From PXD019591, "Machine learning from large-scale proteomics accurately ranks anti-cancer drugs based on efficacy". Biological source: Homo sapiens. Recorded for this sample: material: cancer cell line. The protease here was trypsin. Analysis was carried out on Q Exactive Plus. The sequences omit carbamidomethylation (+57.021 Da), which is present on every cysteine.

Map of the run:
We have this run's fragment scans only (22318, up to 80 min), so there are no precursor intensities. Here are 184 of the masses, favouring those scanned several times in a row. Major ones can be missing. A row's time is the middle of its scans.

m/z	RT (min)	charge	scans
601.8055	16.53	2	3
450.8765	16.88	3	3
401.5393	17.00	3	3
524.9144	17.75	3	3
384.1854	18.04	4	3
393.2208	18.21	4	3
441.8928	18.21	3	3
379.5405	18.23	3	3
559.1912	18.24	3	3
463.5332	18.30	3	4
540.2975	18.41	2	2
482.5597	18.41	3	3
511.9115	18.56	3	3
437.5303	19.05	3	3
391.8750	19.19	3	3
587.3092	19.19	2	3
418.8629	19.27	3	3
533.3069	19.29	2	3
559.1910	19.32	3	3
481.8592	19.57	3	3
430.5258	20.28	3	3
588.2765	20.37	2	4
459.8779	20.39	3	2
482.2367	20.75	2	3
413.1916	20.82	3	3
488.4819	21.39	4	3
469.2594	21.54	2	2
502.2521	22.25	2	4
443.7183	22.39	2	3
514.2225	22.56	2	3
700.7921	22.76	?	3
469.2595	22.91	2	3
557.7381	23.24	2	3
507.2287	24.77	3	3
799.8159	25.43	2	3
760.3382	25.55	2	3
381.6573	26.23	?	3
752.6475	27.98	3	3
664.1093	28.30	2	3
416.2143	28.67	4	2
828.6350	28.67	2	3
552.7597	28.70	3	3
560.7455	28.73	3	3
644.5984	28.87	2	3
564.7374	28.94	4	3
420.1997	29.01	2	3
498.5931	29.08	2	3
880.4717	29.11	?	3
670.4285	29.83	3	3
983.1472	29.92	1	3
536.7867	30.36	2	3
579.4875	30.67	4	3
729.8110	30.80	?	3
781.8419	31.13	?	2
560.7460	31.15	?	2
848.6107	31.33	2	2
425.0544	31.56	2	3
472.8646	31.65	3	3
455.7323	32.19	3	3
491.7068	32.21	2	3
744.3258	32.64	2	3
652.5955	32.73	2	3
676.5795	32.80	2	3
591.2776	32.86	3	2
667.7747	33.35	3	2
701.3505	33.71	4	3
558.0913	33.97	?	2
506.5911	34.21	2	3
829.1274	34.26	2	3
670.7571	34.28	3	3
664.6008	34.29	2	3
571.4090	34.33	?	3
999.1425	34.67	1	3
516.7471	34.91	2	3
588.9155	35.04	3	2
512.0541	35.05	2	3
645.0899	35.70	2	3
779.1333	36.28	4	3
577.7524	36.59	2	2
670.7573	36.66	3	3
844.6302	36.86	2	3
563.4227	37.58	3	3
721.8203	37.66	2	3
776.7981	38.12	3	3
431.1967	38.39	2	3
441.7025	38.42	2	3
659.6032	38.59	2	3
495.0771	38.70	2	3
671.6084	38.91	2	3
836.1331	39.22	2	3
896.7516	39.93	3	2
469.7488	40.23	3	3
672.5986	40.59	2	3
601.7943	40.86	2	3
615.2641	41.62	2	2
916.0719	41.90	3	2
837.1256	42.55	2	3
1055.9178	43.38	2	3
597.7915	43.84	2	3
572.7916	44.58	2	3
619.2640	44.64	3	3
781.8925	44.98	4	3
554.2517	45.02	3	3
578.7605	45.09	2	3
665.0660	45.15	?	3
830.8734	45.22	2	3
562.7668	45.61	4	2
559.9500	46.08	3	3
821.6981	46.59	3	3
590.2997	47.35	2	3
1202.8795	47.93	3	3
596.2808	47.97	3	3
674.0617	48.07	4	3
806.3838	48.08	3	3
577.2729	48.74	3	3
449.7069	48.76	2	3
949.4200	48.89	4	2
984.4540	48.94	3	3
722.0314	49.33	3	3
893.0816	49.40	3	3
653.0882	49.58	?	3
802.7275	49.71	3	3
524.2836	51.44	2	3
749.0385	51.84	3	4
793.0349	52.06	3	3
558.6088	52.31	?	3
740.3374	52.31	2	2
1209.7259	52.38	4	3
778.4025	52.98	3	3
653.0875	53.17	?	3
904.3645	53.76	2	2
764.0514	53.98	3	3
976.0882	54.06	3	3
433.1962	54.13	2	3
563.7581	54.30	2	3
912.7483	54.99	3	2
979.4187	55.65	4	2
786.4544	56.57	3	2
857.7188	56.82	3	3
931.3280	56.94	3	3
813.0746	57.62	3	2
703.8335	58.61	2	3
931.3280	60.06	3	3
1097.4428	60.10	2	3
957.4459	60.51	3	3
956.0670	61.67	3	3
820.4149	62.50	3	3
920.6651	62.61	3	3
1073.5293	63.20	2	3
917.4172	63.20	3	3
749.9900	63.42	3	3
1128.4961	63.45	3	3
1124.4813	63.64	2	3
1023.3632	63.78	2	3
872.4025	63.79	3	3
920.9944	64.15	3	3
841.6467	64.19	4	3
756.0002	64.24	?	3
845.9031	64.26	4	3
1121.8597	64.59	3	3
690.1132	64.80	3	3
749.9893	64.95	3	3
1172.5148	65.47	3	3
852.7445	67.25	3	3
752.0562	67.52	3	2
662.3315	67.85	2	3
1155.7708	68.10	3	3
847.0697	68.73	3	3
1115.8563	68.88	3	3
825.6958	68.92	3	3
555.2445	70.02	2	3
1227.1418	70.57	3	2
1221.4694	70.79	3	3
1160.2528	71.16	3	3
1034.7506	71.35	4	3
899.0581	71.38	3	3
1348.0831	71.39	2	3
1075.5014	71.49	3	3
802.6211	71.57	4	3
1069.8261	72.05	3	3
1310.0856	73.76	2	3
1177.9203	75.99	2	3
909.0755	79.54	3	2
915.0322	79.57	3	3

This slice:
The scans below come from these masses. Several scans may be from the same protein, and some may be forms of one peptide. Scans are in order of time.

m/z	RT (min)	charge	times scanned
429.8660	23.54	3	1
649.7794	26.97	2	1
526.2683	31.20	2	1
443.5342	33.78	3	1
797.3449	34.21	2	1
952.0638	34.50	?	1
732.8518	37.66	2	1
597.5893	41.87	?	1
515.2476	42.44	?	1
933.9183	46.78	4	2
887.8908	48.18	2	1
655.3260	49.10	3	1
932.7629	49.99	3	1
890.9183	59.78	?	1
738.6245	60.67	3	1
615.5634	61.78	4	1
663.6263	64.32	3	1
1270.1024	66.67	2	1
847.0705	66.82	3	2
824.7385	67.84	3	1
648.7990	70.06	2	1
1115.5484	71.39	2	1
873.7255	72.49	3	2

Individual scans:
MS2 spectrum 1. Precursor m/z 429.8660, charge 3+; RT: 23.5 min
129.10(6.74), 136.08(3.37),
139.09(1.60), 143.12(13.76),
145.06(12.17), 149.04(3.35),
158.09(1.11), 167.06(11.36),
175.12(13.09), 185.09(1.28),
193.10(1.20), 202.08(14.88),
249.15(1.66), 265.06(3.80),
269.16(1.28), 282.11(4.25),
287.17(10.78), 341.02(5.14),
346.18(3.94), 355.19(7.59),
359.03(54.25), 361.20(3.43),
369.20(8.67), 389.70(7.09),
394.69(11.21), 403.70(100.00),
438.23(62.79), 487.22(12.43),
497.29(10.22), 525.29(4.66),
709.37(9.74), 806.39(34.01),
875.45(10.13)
Likeliest peptide: SGGIPS[Phospho]PDKGHR
Confidence in the match: high
Ions assigned: b2 145.06, y1-NH3 158.09, y1 175.12, b3 202.08, y4²⁺ 249.15, y6-H2O²⁺ 346.18, y6²⁺ 355.19, y3 369.20, y7-H3PO4²⁺ 389.70, y8-H3PO4²⁺ 438.23, y8²⁺ 487.22, y4 497.29, y6 709.37, y8-H3PO4 875.45

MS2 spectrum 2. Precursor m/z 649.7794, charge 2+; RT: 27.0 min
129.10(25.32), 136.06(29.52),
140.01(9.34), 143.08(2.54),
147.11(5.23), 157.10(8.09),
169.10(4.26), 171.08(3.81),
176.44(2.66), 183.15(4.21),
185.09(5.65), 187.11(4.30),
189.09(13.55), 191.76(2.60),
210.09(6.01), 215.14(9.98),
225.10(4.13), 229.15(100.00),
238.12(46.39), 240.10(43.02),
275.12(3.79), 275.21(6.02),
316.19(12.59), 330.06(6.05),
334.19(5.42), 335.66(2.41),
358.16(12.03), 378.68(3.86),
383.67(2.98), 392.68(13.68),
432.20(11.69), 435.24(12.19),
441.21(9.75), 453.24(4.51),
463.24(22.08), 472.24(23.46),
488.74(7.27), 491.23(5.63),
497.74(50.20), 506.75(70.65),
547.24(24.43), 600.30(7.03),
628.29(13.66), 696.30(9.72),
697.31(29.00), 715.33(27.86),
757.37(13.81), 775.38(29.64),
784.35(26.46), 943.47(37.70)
Likeliest peptide: STS[Phospho]PAGQHHSPI
Confidence in the match: high
Ions assigned: int SP-CO 157.10, int PA 169.10, b2-H2O 171.08, int SP 185.09, b2 189.09, int HS 225.10, y2 229.15, int HH 275.12, y3 316.19, y4-H2O 435.24, y4 453.24, y9-H2O²⁺ 463.24, y9²⁺ 472.24, int PAGQH 491.23, y10-H3PO4²⁺ 506.75, int PAGQHH 628.29, y7-H2O 757.37, y7 775.38, y9 943.47

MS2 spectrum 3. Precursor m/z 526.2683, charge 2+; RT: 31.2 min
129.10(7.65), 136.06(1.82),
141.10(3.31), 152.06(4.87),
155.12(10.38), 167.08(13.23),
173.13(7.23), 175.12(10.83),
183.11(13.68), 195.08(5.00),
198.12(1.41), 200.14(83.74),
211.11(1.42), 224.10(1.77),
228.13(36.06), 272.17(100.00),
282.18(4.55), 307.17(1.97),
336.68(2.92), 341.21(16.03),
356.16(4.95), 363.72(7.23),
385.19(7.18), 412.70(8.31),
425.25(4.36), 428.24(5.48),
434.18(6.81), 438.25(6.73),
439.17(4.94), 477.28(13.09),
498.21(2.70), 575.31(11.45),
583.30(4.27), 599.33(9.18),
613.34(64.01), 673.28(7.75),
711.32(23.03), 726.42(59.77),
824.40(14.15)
Likeliest peptide: NLLSGKS[Phospho]PR
Confidence in the match: high
Ions assigned: y1 175.12, a2 200.14, b2-NH3 211.11, b2 228.13, y2 272.17, y6-H3PO4²⁺ 307.17, b3 341.21, y6²⁺ 356.16, y7-H3PO4²⁺ 363.72, y7²⁺ 412.70, y3 439.17, parent-H3PO4²⁺ 477.28, y6-H3PO4 613.34, y6 711.32, y7-H3PO4 726.42, y7 824.40

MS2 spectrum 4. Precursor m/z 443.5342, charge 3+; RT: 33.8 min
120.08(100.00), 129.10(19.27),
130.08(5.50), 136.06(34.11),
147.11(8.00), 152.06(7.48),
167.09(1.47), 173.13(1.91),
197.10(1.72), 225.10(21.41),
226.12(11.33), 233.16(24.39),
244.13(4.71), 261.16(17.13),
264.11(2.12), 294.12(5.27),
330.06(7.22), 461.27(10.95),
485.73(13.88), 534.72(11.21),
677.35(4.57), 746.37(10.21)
Likeliest peptide: FLS[Phospho]HSTDSLNK
Confidence in the match: low
Other contenders: FLSHS[Phospho]TDSLNK, low
Ions assigned for the leading candidate: Imm-F 120.08, y1-H2O 129.10, y1-NH3 130.08, y1 147.11, int HS-CO 197.10, int HS 225.10, a2 233.16, y2-NH3 244.13, b2 261.16, y4 461.27, b9-H3PO4²⁺ 485.73, b9²⁺ 534.72, y6 677.35, y7-H2O 746.37

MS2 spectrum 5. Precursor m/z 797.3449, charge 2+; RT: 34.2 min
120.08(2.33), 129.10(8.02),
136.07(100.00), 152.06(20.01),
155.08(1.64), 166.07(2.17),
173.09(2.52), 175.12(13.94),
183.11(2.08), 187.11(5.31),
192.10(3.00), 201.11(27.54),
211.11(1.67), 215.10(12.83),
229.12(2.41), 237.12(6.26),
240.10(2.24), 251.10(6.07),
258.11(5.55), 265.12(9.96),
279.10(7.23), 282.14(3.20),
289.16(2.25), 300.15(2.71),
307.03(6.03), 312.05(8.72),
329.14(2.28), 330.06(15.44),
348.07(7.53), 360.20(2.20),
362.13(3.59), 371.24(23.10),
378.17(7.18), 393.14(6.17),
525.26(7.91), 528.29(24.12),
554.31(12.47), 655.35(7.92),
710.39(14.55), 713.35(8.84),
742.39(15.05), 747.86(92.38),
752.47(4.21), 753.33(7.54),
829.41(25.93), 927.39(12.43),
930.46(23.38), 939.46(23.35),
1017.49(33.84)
Likeliest peptide: VDYTSTSSTGGS[Phospho]PVR
Confidence in the match: high
Ions assigned: y1 175.12, a2 187.11, b2 215.10, y3 371.24, b3 378.17, y6-H3PO4 554.31, y7-H3PO4 655.35, y8-H3PO4 742.39, y7 753.33, y9-H3PO4 829.41, y9 927.39, y10-H3PO4 930.46, y11-H3PO4 1017.49

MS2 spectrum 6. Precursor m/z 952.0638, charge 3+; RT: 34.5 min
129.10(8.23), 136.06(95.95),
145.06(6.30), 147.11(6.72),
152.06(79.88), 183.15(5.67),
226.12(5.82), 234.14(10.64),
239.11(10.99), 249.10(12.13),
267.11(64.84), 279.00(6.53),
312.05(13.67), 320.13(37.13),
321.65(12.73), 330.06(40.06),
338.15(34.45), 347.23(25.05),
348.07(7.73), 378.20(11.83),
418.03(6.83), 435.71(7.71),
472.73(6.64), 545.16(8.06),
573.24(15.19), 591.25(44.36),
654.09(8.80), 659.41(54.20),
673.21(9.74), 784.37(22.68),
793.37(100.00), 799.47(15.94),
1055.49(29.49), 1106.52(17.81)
Likeliest peptide: HEAPSS[Phospho]PISGQPCGDDQNAS[Phospho]PSKLSK
Confidence in the match: medium
Other contenders: HEAPS[Phospho]SPISGQPCGDDQNAS[Phospho]PSKLSK, very low; HEAPSSPIS[Phospho]GQPCGDDQNAS[Phospho]PSKLSK, very low
Ions assigned for the leading candidate: y1-H2O 129.10, int SG 145.06, y1 147.11, int QP 226.12, y2 234.14, a2 239.11, b2-H2O 249.10, b2 267.11, b3-H2O 320.13, b3 338.15, y3 347.23, int PCGDD 545.16, b6-H3PO4 591.25, y6 659.41, y15-H3PO4²⁺ 793.37, y8-H3PO4 799.47

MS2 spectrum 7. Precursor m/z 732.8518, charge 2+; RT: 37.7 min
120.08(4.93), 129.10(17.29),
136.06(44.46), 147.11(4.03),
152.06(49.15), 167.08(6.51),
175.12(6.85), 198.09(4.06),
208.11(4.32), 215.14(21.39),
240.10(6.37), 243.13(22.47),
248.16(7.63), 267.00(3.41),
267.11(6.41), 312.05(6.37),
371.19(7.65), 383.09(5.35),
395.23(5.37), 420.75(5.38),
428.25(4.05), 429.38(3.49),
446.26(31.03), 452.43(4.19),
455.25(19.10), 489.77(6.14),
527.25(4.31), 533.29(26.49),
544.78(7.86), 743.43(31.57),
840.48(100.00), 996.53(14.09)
Likeliest peptide: IEQSS[Phospho]PPLSPTTK
Confidence in the match: fairly high
Ions assigned: y1-H2O 129.10, y1 147.11, a2 215.14, b2 243.13, y2 248.16, b3 371.19, int PPLS 395.23, y8²⁺ 420.75, y4-H2O 428.25, y4 446.26, y9-H3PO4²⁺ 455.25, b5-H3PO4 527.25, y5 533.29, y7 743.43, y8 840.48, y10-H3PO4 996.53

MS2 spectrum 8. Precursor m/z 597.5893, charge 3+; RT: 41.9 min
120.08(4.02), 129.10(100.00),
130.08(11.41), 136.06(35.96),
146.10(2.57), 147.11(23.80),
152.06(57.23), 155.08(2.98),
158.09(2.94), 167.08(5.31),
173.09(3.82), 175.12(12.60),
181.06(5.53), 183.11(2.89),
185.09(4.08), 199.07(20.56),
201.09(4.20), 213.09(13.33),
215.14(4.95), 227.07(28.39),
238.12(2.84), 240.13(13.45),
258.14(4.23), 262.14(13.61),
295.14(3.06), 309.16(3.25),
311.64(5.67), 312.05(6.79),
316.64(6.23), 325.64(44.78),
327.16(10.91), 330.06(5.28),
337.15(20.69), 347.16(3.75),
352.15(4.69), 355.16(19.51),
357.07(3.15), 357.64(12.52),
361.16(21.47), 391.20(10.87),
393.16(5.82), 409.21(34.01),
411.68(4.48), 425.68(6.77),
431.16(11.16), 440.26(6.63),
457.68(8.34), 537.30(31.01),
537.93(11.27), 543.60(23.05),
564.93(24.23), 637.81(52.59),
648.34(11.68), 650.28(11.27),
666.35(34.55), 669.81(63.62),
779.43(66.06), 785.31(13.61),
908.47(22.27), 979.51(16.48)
Likeliest peptide: [Acetyl]-S[Phospho]DKPDM[Oxidation]AEIEKFDK
Confidence in the match: high
Ions assigned: Imm-F 120.08, y1-H2O 129.10, y1 147.11, int AE-CO 173.09, int PD-CO 185.09, int AE 201.09, int PD 213.09, b2-H3PO4 227.07, int EK-H2O 240.13, int EK 258.14, y2 262.14, b3-H3PO4 355.16, b6-H3PO4²⁺ 357.64, y3-H2O 391.20, b7-H3PO4²⁺ 393.16, y3 409.21, int PDM[Oxidation]A 431.16, b8-H3PO4²⁺ 457.68, y4 537.30, parent-H3PO4³⁺ 564.93, y11-CH4SO²⁺ 637.81, y5-H2O 648.34, y5 666.35, y11²⁺ 669.81, y6 779.43, b7-H3PO4 785.31, y7 908.47, y8 979.51

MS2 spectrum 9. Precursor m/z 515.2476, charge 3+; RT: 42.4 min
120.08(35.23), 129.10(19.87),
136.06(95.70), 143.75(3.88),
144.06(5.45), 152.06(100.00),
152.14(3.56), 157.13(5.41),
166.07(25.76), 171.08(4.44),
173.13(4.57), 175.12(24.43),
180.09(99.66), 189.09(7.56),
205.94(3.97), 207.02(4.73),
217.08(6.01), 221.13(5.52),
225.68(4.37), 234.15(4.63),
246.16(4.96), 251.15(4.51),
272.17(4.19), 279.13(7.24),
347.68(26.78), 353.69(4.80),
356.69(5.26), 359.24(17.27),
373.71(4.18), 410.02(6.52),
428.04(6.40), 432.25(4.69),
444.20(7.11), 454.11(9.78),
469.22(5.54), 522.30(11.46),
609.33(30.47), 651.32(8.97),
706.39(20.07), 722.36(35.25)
Likeliest peptide: ESNRLS[Phospho]APSYLAR
Confidence in the match: fairly high
Other contenders: ES[Phospho]NRLSAPSYLAR, very low
Ions assigned for the leading candidate: y1 175.12, a2 189.09, b2 217.08, y2 246.16, y6²⁺ 353.69, y3 359.24, b4-H2O 469.22, y4 522.30, y5 609.33, y6 706.39

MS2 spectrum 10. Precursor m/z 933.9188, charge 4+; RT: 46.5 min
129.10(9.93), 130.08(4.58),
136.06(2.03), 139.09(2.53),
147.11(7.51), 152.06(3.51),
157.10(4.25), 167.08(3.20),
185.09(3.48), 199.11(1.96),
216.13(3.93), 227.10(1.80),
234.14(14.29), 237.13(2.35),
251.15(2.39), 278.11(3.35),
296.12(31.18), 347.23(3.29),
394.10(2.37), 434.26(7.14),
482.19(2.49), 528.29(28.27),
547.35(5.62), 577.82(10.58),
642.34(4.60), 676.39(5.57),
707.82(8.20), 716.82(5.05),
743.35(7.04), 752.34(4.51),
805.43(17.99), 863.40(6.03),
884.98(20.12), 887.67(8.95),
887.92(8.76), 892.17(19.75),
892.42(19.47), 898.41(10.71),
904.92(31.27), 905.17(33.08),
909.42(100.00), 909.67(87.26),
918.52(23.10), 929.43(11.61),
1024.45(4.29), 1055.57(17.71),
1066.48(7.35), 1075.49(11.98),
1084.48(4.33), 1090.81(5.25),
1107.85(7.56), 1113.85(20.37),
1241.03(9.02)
Likeliest peptide: SPEGEQEDRPGLHAYEKEDS[Phospho]DEVHLEELSLSK
Confidence in the match: low
Other contenders: S[Phospho]PEGEQEDRPGLHAYEKEDSDEVHLEELSLSK, low
Ions assigned for the leading candidate: y1-H2O 129.10, y1-NH3 130.08, y1 147.11, a2 157.10, b2-H2O 167.08, b2 185.09, int PE-CO 199.11, y2-H2O 216.13, int PE 227.10, y2 234.14, int VH 237.13, int LH 251.15, b3-H2O 296.12, y3 347.23, y4 434.26, b5-H2O 482.19, y9²⁺ 528.29, y5 547.35, y10²⁺ 577.82, y11²⁺ 642.34, y6 676.39, b13-H2O²⁺ 707.82, b13²⁺ 716.82, b14²⁺ 752.34, y7 805.43, parent-H3PO4⁴⁺ 909.42, parent-H3PO4⁴⁺ isotope 909.67, y8 918.52, y9 1055.57, b19²⁺ 1084.48, b22-H3PO4²⁺ 1241.03

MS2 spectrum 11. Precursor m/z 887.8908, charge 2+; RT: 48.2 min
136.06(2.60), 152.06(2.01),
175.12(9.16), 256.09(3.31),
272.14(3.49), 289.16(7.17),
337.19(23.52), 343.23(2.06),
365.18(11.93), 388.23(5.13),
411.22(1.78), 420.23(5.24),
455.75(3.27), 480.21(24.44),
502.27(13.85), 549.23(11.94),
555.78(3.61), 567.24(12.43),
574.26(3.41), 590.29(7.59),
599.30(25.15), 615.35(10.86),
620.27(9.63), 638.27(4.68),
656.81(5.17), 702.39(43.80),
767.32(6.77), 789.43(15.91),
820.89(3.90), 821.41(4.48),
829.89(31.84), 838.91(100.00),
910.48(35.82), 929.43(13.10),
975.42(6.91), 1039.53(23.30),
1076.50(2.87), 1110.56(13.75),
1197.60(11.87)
Likeliest peptide: [Gln->pyro-Glu]-QLS[Phospho]ADSAEAHSLNVNR
Confidence in the match: high
Ions assigned: y1 175.12, y2-NH3 272.14, y2 289.16, b4-H3PO4 365.18, y3 388.23, y8²⁺ 455.75, b5-H3PO4 480.21, y4 502.27, y10²⁺ 555.78, b6-H3PO4 567.24, y11-H2O²⁺ 590.29, y11²⁺ 599.30, y5 615.35, b7-H3PO4 638.27, y12²⁺ 656.81, y6 702.39, b8-H3PO4 767.32, y8 910.48, b10-H3PO4 975.42, y9 1039.53, y10 1110.56, y11 1197.60

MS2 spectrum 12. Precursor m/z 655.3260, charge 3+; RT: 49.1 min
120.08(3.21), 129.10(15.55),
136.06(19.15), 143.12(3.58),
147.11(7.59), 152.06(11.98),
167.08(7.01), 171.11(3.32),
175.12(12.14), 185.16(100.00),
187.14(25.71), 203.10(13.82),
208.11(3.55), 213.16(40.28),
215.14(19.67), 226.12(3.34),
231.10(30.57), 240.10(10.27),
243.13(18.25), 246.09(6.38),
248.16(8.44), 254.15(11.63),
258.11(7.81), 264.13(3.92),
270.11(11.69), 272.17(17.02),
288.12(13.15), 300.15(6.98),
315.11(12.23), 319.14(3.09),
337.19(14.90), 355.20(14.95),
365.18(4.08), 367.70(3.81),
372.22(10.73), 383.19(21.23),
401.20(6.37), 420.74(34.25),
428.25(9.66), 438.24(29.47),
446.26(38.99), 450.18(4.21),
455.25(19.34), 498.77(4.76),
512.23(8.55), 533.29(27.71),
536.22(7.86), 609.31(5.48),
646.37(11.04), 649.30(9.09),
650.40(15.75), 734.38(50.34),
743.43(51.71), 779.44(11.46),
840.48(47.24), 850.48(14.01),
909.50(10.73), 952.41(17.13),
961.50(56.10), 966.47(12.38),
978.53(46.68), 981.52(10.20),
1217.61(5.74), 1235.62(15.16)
Compared with scan 7, the neutral mass is about 499.27 Da heavier. Shared peaks include scan 7's y1, y2, y4, y5, y7, y8 and y8²⁺.
Likeliest peptide: VLEGTIEQSS[Phospho]PPLSPTTK
Confidence in the match: fairly high
Ions assigned: y1-H2O 129.10, y1 147.11, a2 185.16, int TI-CO 187.14, int TT 203.10, b2 213.16, int TI 215.14, int EQ-H2O 240.10, int LE 243.13, y2 248.16, int EQ 258.11, int EGT-H2O 270.11, int EGT 288.12, int LEG 300.15, y7²⁺ 372.22, int LEGT 401.20, y8²⁺ 420.74, y4-H2O 428.25, y4 446.26, y9-H3PO4²⁺ 455.25, y10-H3PO4²⁺ 498.77, y5 533.29, y6 646.37, y14-H3PO4²⁺ 734.38, y7 743.43, y8 840.48, y9-H3PO4 909.50

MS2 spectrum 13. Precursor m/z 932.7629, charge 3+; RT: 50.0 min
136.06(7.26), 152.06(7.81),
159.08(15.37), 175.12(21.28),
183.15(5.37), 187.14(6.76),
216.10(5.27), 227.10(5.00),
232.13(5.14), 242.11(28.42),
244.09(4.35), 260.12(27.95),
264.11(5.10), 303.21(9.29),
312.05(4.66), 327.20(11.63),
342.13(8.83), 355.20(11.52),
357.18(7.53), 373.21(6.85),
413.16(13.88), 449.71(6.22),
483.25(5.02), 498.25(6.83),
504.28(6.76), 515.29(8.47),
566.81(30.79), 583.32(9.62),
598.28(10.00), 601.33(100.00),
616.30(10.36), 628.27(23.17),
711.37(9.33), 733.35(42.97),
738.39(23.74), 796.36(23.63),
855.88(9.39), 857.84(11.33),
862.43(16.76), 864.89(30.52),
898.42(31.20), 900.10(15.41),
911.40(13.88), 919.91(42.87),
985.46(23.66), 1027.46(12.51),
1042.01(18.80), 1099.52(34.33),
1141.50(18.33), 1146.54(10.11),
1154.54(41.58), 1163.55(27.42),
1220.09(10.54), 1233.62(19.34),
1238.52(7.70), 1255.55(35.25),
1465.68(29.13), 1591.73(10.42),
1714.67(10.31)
Likeliest peptide: TGTLQDLIQHGS[Phospho]PINNECHPSLER
Confidence in the match: high
Ions assigned: b2 159.08, y1 175.12, int QD-CO 216.10, a3 232.13, b3-H2O 242.11, int QD 244.09, b3 260.12, b4-H2O 355.20, int LQD 357.18, b4 373.21, y7²⁺ 449.71, b5-H2O 483.25, y4 504.28, y5-H2O 583.32, b6-H2O 598.28, y5 601.33, b6 616.30, y10²⁺ 628.27, b7-H2O 711.37, y12²⁺ 733.35, y6 738.39, y14-H3PO4²⁺ 796.36, y15-H3PO4²⁺ 864.89, y7 898.42, parent-H3PO4³⁺ 900.10, y17-H3PO4²⁺ 985.46, y8 1027.46, y18-H3PO4²⁺ 1042.01, y19-H3PO4²⁺ 1099.52, y9 1141.50, y20-H3PO4²⁺ 1163.55, y21-H3PO4²⁺ 1220.09, b12-H3PO4 1233.62, y10-NH3 1238.52, y10 1255.55, y12 1465.68, y14-H3PO4 1591.73

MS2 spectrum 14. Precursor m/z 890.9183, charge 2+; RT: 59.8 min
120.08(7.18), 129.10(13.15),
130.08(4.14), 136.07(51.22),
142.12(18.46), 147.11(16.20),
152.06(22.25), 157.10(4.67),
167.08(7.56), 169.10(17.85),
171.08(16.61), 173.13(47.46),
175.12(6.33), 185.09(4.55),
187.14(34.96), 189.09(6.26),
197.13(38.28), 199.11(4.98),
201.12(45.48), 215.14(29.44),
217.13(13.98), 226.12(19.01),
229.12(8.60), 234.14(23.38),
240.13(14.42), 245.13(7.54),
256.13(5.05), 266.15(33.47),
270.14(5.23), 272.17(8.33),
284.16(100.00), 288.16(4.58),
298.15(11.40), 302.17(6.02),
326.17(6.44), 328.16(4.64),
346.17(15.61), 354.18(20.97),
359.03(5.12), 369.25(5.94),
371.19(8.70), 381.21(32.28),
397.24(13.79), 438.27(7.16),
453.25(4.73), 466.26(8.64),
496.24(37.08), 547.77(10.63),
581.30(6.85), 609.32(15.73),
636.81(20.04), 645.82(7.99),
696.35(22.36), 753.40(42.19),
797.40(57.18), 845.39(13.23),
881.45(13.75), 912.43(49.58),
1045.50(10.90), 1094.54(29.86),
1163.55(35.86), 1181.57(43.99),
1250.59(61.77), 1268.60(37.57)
Likeliest peptide: ITSLSSS[Phospho]LDTSLDFSK
Confidence in the match: fairly high
Ions assigned: Imm-F 120.08, y1-H2O 129.10, y1-NH3 130.08, y1 147.11, int TS-H2O 171.08, int SL-CO 173.13, a2 187.14, int TS 189.09, b2-H2O 197.13, int SL 201.12, b2 215.14, int LD 229.12, y2 234.14, int SLS-H2O 270.14, b3-H2O 284.16, int SLS 288.16, b3 302.17, y3 381.21, b4-H2O 397.24, y4 496.24, y10-H3PO4²⁺ 547.77, y5 609.32, y6 696.35, y7 797.40, y8 912.43, y10-H3PO4 1094.54, y11-H3PO4 1181.57, y12-H3PO4 1268.60

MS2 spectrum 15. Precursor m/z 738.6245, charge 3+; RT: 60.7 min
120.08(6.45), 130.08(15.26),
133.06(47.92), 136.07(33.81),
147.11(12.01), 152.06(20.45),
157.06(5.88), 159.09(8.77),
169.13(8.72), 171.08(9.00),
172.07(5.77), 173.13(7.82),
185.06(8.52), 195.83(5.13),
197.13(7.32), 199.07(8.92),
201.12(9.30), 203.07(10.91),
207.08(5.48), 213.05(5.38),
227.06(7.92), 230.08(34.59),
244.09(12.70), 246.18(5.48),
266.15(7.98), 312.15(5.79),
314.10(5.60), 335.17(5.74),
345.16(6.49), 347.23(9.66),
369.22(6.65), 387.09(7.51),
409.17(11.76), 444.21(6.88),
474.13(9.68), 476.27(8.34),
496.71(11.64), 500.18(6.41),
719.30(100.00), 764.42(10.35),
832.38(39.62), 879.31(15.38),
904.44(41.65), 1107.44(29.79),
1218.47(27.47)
Likeliest peptide: DSSSQENMVEDCLY[Phospho]ETVK
Confidence in the match: high
Ions assigned: y1 147.11, int TV-CO 173.13, b2-H2O 185.06, int TV 201.12, b2 203.07, int EN 244.09, y2 246.18, int NMV 345.16, y3 347.23, int Y[Phospho]ET 474.13, y4 476.27, y7²⁺ 496.71, y5 719.30, y6 832.38, b8 879.31, parent²⁺ 1107.44, y9-H2O 1218.47

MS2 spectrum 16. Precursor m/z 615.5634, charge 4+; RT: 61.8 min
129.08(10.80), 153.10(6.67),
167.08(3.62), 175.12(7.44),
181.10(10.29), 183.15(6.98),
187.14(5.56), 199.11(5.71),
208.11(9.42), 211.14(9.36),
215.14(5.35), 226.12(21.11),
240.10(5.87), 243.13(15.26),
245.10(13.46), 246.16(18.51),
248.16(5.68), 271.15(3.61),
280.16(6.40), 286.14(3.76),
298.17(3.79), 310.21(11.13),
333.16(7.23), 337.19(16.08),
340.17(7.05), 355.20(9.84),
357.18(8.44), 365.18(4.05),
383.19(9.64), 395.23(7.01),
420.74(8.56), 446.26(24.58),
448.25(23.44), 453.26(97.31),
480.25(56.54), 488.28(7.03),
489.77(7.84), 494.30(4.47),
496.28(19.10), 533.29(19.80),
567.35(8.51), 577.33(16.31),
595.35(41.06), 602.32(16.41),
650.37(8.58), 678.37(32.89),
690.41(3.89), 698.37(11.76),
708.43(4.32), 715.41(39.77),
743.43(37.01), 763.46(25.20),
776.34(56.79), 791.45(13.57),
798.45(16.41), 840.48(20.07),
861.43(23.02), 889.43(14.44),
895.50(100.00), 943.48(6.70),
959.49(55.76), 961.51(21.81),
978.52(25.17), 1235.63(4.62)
Against scan 12, the neutral mass is about 495.27 Da heavier. Recurring here: that scan's y2, y4, y5, y7, y8 and y8²⁺. Moved by the same mass: scan 12's b2 to 708.43 (b7 here).
Likeliest peptide: TPSPLVLEGTIEQSS[Phospho]PPLSPTTK
Confidence in the match: low
Other contenders: TPSPLVLEGTIEQS[Phospho]SPPLSPTTK, very low; TPSPLVLEGT[Phospho]IEQSSPPLSPTTK, very low
Ions assigned for the leading candidate: b2-H2O 181.10, b2 199.11, y2 248.16, int SPL-H2O 280.16, b3 286.14, int SPL 298.17, int PLV 310.21, a4 355.20, b4-H2O 365.18, b4 383.19, int PSPL 395.23, y8²⁺ 420.74, y4 446.26, int PSPLV 494.30, b5 496.28, y5 533.29, a6 567.35, b6-H2O 577.33, b6 595.35, b7-H2O 690.41, b7 708.43, y7 743.43, y8 840.48

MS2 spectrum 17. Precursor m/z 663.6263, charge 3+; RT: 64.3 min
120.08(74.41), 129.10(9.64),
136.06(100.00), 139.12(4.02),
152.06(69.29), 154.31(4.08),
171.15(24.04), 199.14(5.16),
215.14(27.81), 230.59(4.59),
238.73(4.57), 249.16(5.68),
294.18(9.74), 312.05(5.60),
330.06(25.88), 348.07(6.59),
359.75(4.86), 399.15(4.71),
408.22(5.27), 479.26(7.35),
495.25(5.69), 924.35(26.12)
Likeliest peptide: VVQEYIDAFS[Phospho]DYANFK
Confidence in the match: low
Other contenders: VVQEYIDAFSDY[Phospho]ANFK, very low
Ions assigned for the leading candidate: Imm-F 120.08, y1-H2O 129.10, a2 171.15, b2 199.14, y2 294.18, y3 408.22, y4 479.26, y7 924.35

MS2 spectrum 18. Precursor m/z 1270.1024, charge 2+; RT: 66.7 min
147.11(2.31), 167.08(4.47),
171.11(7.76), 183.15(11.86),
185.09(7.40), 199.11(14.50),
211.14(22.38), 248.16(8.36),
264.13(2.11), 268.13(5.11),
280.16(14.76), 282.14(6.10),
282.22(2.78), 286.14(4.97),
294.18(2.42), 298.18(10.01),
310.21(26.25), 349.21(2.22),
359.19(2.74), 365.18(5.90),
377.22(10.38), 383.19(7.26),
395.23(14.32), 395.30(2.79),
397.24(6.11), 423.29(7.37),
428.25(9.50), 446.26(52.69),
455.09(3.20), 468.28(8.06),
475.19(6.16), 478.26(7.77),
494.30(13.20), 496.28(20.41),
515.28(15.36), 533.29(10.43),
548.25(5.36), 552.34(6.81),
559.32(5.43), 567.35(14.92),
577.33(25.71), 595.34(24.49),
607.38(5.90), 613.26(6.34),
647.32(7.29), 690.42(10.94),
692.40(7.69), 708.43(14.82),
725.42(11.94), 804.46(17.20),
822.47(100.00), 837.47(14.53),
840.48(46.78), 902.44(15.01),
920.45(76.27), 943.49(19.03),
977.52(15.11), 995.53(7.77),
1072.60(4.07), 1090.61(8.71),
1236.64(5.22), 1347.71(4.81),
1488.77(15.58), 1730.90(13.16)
Relative to scan 12, this peptide measures about 575.23 Da heavier. The peaks in common include scan 12's y1, y2 and y4.
Likeliest peptide: TPSPLVLEGTIEQSS[Phospho]PPLS[Phospho]PTTK
Confidence in the match: fairly high
Other contenders: TPSPLVLEGTIEQS[Phospho]SPPLS[Phospho]PTTK, very low
Ions assigned for the leading candidate: y1 147.11, int PS-H2O 167.08, a2 171.11, int PL-CO 183.15, int PS 185.09, b2 199.11, int PL 211.14, y2 248.16, int PSP-H2O 264.13, b3-H2O 268.13, int SPL-H2O 280.16, int PSP 282.14, b3 286.14, int SPL 298.18, int PLV 310.21, y3 349.21, b4-H2O 365.18, b4 383.19, int PSPL 395.23, int SPLV 397.24, int PLVL 423.29, y4-H2O 428.25, y4 446.26, a5 468.28, int S[Phospho]PPL 475.19, b5-H2O 478.26, int PSPLV 494.30, b5 496.28, y5-H3PO4 515.28, int PLVLE 552.34, a6 567.35, b6-H2O 577.33, b6 595.34, int PSPLVL 607.38, y5 613.26, b7-H2O 690.42, b7 708.43, y7-H3PO4 725.42, y8-H3PO4 822.47, b8 837.47, y8-H2O 902.44, y8 920.45, b10-H2O 977.52, b10 995.53, b11-H2O 1090.61, b13-H2O 1347.71

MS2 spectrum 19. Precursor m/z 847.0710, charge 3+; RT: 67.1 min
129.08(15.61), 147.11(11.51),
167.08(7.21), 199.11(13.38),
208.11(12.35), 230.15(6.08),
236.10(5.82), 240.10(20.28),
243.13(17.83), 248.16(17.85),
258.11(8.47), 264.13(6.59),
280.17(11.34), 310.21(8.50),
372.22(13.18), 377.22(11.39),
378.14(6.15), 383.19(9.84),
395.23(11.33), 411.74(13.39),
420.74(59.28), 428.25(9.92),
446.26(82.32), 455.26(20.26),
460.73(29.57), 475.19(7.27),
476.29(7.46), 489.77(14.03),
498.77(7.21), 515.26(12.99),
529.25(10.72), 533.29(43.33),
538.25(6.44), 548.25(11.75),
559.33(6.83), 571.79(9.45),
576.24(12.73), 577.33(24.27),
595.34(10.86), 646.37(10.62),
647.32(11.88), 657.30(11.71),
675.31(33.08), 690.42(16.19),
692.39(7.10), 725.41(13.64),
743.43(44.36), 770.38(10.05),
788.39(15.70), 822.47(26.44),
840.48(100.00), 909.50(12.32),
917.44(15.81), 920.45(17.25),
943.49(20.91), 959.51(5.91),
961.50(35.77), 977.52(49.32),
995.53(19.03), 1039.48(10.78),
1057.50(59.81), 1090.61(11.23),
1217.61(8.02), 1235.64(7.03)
The same neutral mass as scan 18, at another charge and at about the same time. A modification may sit on another residue here, which would move the fragments between the two sites. Shared peaks include scan 18's b2, y1, y2 and y4.
Likeliest peptide: TPS[Phospho]PLVLEGTIEQSS[Phospho]PPLSPTTK
Confidence in the match: fairly high
Other contenders: T[Phospho]PSPLVLEGTIEQSS[Phospho]PPLSPTTK, very low
Ions assigned for the leading candidate: y1 147.11, b2 199.11, y2-H2O 230.15, int EQ-H2O 240.10, int LE 243.13, y2 248.16, int EQ 258.11, int PLV 310.21, y7²⁺ 372.22, int S[Phospho]PL 378.14, int PPLS 395.23, y8-H2O²⁺ 411.74, y8²⁺ 420.74, y4-H2O 428.25, y4 446.26, y9-H3PO4²⁺ 455.26, int PS[Phospho]PL 475.19, y10-H3PO4²⁺ 498.77, y5 533.29, a5 548.25, b5 576.24, b6-H3PO4 577.33, y6 646.37, a6 647.32, b6-H2O 657.30, b6 675.31, b7-H3PO4 690.42, y7-H2O 725.41, y7 743.43, b7-H2O 770.38, b7 788.39, y8-H2O 822.47, y8 840.48, y9-H3PO4 909.50, b8 917.44, b10-H3PO4 977.52, b10-H2O 1057.50, b11-H3PO4 1090.61

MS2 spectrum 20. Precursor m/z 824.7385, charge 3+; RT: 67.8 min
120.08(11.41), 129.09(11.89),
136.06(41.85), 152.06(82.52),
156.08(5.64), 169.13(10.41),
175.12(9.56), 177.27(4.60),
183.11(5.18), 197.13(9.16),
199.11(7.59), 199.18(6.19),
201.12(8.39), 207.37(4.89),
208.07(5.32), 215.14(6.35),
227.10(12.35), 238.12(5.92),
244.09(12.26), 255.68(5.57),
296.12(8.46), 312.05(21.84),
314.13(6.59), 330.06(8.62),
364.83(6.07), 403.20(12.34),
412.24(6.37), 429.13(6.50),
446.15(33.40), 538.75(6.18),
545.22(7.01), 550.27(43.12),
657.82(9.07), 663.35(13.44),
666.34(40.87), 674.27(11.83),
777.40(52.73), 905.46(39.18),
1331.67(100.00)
Likeliest peptide: SDQDVEPVLSAPESLQNLFNNR
Confidence in the match: fairly high
Ions assigned: Imm-F 120.08, int PV-CO 169.13, y1 175.12, int LS-H2O 183.11, int PV 197.13, int EP-CO 199.11, int LS 201.12, int EP 227.10, int DQ 244.09, int PES-H2O 296.12, int PES 314.13, y3 403.20, b4 446.15, b5 545.22, y4 550.27, y11-NH3²⁺ 657.82, y5 663.35, y11²⁺ 666.34, b6 674.27, y6 777.40, y7 905.46, y11 1331.67

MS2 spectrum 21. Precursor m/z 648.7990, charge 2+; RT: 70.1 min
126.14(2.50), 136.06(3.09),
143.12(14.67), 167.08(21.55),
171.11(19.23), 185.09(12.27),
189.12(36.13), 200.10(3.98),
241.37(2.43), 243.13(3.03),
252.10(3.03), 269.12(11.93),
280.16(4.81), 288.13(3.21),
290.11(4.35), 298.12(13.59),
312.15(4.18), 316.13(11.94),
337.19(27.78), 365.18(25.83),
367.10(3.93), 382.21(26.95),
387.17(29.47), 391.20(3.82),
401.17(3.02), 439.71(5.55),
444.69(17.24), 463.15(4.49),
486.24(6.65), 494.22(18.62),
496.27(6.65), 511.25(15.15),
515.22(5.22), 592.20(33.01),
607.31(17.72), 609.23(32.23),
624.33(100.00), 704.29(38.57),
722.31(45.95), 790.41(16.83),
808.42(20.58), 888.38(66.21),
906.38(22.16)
Likeliest peptide: QAS[Phospho]IELPSMAVA
Confidence in the match: high
Ions assigned: int PS-H2O 167.08, y2-H2O 171.11, int PS 185.09, y2 189.12, b2 200.10, int IE 243.13, b3-H3PO4 269.12, int SMA 290.11, int PSM-H2O 298.12, int PSM 316.13, b3 367.10, b4-H3PO4 382.21, int PSMA 387.17, y4 391.20, b4-NH3 463.15, int PSMAV 486.24, b5-H3PO4 511.25, b5-NH3 592.20, b5 609.23, b6-H3PO4 624.33, b6-H2O 704.29, b6 722.31, b8-H3PO4 808.42, b8-H2O 888.38, b8 906.38

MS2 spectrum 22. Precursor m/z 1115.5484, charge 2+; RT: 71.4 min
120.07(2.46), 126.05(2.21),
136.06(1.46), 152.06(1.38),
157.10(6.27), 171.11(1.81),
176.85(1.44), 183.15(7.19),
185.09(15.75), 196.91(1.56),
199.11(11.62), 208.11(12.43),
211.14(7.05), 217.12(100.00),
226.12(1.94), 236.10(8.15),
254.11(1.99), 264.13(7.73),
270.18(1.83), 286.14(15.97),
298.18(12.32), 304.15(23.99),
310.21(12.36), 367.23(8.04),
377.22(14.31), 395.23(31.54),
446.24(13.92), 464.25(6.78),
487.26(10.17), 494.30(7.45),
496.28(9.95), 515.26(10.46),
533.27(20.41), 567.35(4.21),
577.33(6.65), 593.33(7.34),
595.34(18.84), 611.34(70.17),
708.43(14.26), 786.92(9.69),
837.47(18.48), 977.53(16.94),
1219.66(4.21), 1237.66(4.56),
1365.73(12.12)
Relative to scan 18, this peptide measures about 309.11 Da lighter. The peaks in common include that scan's b2, b3, b5, b6, b7 and b8. Shifted by that mass: that scan's y5 to 304.15 (y3 here), y8 to 611.34 (y6 here).
Likeliest peptide: TPSPLVLEGTIEQSS[Phospho]PPLSPT
Confidence in the match: fairly high
Other contenders: TPSPLVLEGTIEQS[Phospho]SPPLSPT, very low
Ions assigned for the leading candidate: y1 120.07, int PS-CO 157.10, a2 171.11, int PL-CO 183.15, int PS 185.09, b2 199.11, int PL 211.14, y2 217.12, b3 286.14, int SPL 298.18, y3 304.15, int PLV 310.21, int PSPL 395.23, int PSPLV 494.30, b5 496.28, a6 567.35, b6-H2O 577.33, y6-H2O 593.33, b6 595.34, y6 611.34, b7 708.43, b8 837.47, b10-H2O 977.53, b12-H2O 1219.66, b12 1237.66, b13 1365.73

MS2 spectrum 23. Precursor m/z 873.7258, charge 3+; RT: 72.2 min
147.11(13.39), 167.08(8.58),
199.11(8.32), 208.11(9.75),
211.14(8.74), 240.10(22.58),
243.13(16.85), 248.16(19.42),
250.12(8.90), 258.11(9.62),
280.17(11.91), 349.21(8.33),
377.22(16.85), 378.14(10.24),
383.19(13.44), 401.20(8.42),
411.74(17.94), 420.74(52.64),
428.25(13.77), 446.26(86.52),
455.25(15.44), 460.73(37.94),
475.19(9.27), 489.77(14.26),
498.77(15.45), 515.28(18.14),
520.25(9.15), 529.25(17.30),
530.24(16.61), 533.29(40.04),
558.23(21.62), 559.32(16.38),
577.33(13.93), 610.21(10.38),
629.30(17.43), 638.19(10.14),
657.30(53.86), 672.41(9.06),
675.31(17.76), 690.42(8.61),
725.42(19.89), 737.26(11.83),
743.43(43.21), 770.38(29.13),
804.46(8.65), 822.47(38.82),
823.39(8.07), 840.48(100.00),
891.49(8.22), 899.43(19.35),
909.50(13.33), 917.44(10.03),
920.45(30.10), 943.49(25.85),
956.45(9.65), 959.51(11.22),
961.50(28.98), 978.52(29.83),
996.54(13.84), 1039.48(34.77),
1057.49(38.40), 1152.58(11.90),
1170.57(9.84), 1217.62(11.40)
Likeliest peptide: TPS[Phospho]PLVLEGT[Phospho]IEQSS[Phospho]PPLSPTTK
Confidence in the match: very low
Other contenders: TPS[Phospho]PLVLEGT[Phospho]IEQSSPPLS[Phospho]PTTK, very low; T[Phospho]PS[Phospho]PLVLEGTIEQSS[Phospho]PPLSPTTK, very low; T[Phospho]PS[Phospho]PLVLEGTIEQSSPPLS[Phospho]PTTK, very low
Ions assigned for the leading candidate: y1 147.11, b2 199.11, int PL 211.14, int EQ-H2O 240.10, int LE 243.13, y2 248.16, int EQ 258.11, y3 349.21, int S[Phospho]PL 378.14, y8-H2O²⁺ 411.74, y8²⁺ 420.74, y4-H2O 428.25, y4 446.26, y9-H3PO4²⁺ 455.25, int PS[Phospho]PL 475.19, y10-H3PO4²⁺ 498.77, y5-H2O 515.28, y5 533.29, b5-H2O 558.23, b6-H3PO4 577.33, b6-H2O 657.30, b6 675.31, b7-H3PO4 690.42, y7-H2O 725.42, y7 743.43, b7-H2O 770.38, y8-H2O 822.47, y8 840.48, b8-H2O 899.43, y9-H3PO4 909.50, b8 917.44, b9-H2O 956.45, y10-H3PO4 996.54, b10-H3PO4 1057.49, b11-H3PO4 1170.57

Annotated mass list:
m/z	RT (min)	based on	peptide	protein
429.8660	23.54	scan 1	SGGIPS[Phospho]PDKGHR	UVRAG
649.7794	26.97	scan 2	STS[Phospho]PAGQHHSPI	ZC3H13
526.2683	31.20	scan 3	NLLSGKS[Phospho]PR	TCOF1
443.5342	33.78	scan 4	FLS[Phospho]HSTDSLNK (site uncertain)	AKAP13
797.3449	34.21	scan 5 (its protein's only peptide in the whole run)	VDYTSTSSTGGS[Phospho]PVR	RBBP6 (rests on one peptide)
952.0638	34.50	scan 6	HEAPSS[Phospho]PISGQPCGDDQNAS[Phospho]PSKLSK (site uncertain)	NCOR1
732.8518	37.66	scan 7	IEQSS[Phospho]PPLSPTTK	LSP1
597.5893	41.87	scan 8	[Acetyl]-S[Phospho]DKPDM[Oxidation]AEIEKFDK	TMSB4X
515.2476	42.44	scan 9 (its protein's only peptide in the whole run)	ESNRLS[Phospho]APSYLAR (site uncertain)	SAV1 (rests on one peptide)
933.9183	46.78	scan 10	SPEGEQEDRPGLHAYEKEDS[Phospho]DEVHLEELSLSK (site uncertain)	LSP1
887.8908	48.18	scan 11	[Gln->pyro-Glu]-QLS[Phospho]ADSAEAHSLNVNR	SIK3
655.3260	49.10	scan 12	VLEGTIEQSS[Phospho]PPLSPTTK	LSP1
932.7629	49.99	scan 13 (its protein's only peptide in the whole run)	TGTLQDLIQHGS[Phospho]PINNECHPSLER	TASOR2 (rests on one peptide)
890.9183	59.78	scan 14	ITSLSSS[Phospho]LDTSLDFSK	UVRAG
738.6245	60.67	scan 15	DSSSQENMVEDCLY[Phospho]ETVK	PAG1
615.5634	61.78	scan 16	TPSPLVLEGTIEQSS[Phospho]PPLSPTTK (site uncertain)	LSP1
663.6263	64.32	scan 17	VVQEYIDAFS[Phospho]DYANFK (site uncertain)	PTPRA
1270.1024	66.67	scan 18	TPSPLVLEGTIEQSS[Phospho]PPLS[Phospho]PTTK (site uncertain)	LSP1
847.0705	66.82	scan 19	TPS[Phospho]PLVLEGTIEQSS[Phospho]PPLSPTTK (site uncertain)	LSP1
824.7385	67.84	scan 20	SDQDVEPVLSAPESLQNLFNNR	VIRMA
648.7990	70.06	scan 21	QAS[Phospho]IELPSMAVA	LSP1
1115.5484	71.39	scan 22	TPSPLVLEGTIEQSS[Phospho]PPLSPT (site uncertain)	LSP1
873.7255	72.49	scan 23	TPS[Phospho]PLVLEGT[Phospho]IEQSS[Phospho]PPLSPTTK (site uncertain)	LSP1

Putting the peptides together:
- Scans 1 and 14: 2 peptides of UV radiation resistance-associated gene protein (UVRAG, Q9P2Y5). These scans cover residues 493-504 and 544-559 of its 699 residues.
- Scans 7, 10, 12, 16, 18, 19, 21, 22 and 23: 6 peptides of Lymphocyte-specific protein 1 (LSP1, P33241). These scans cover residues 111-142, 175-197 and 250-261 of its 339 residues.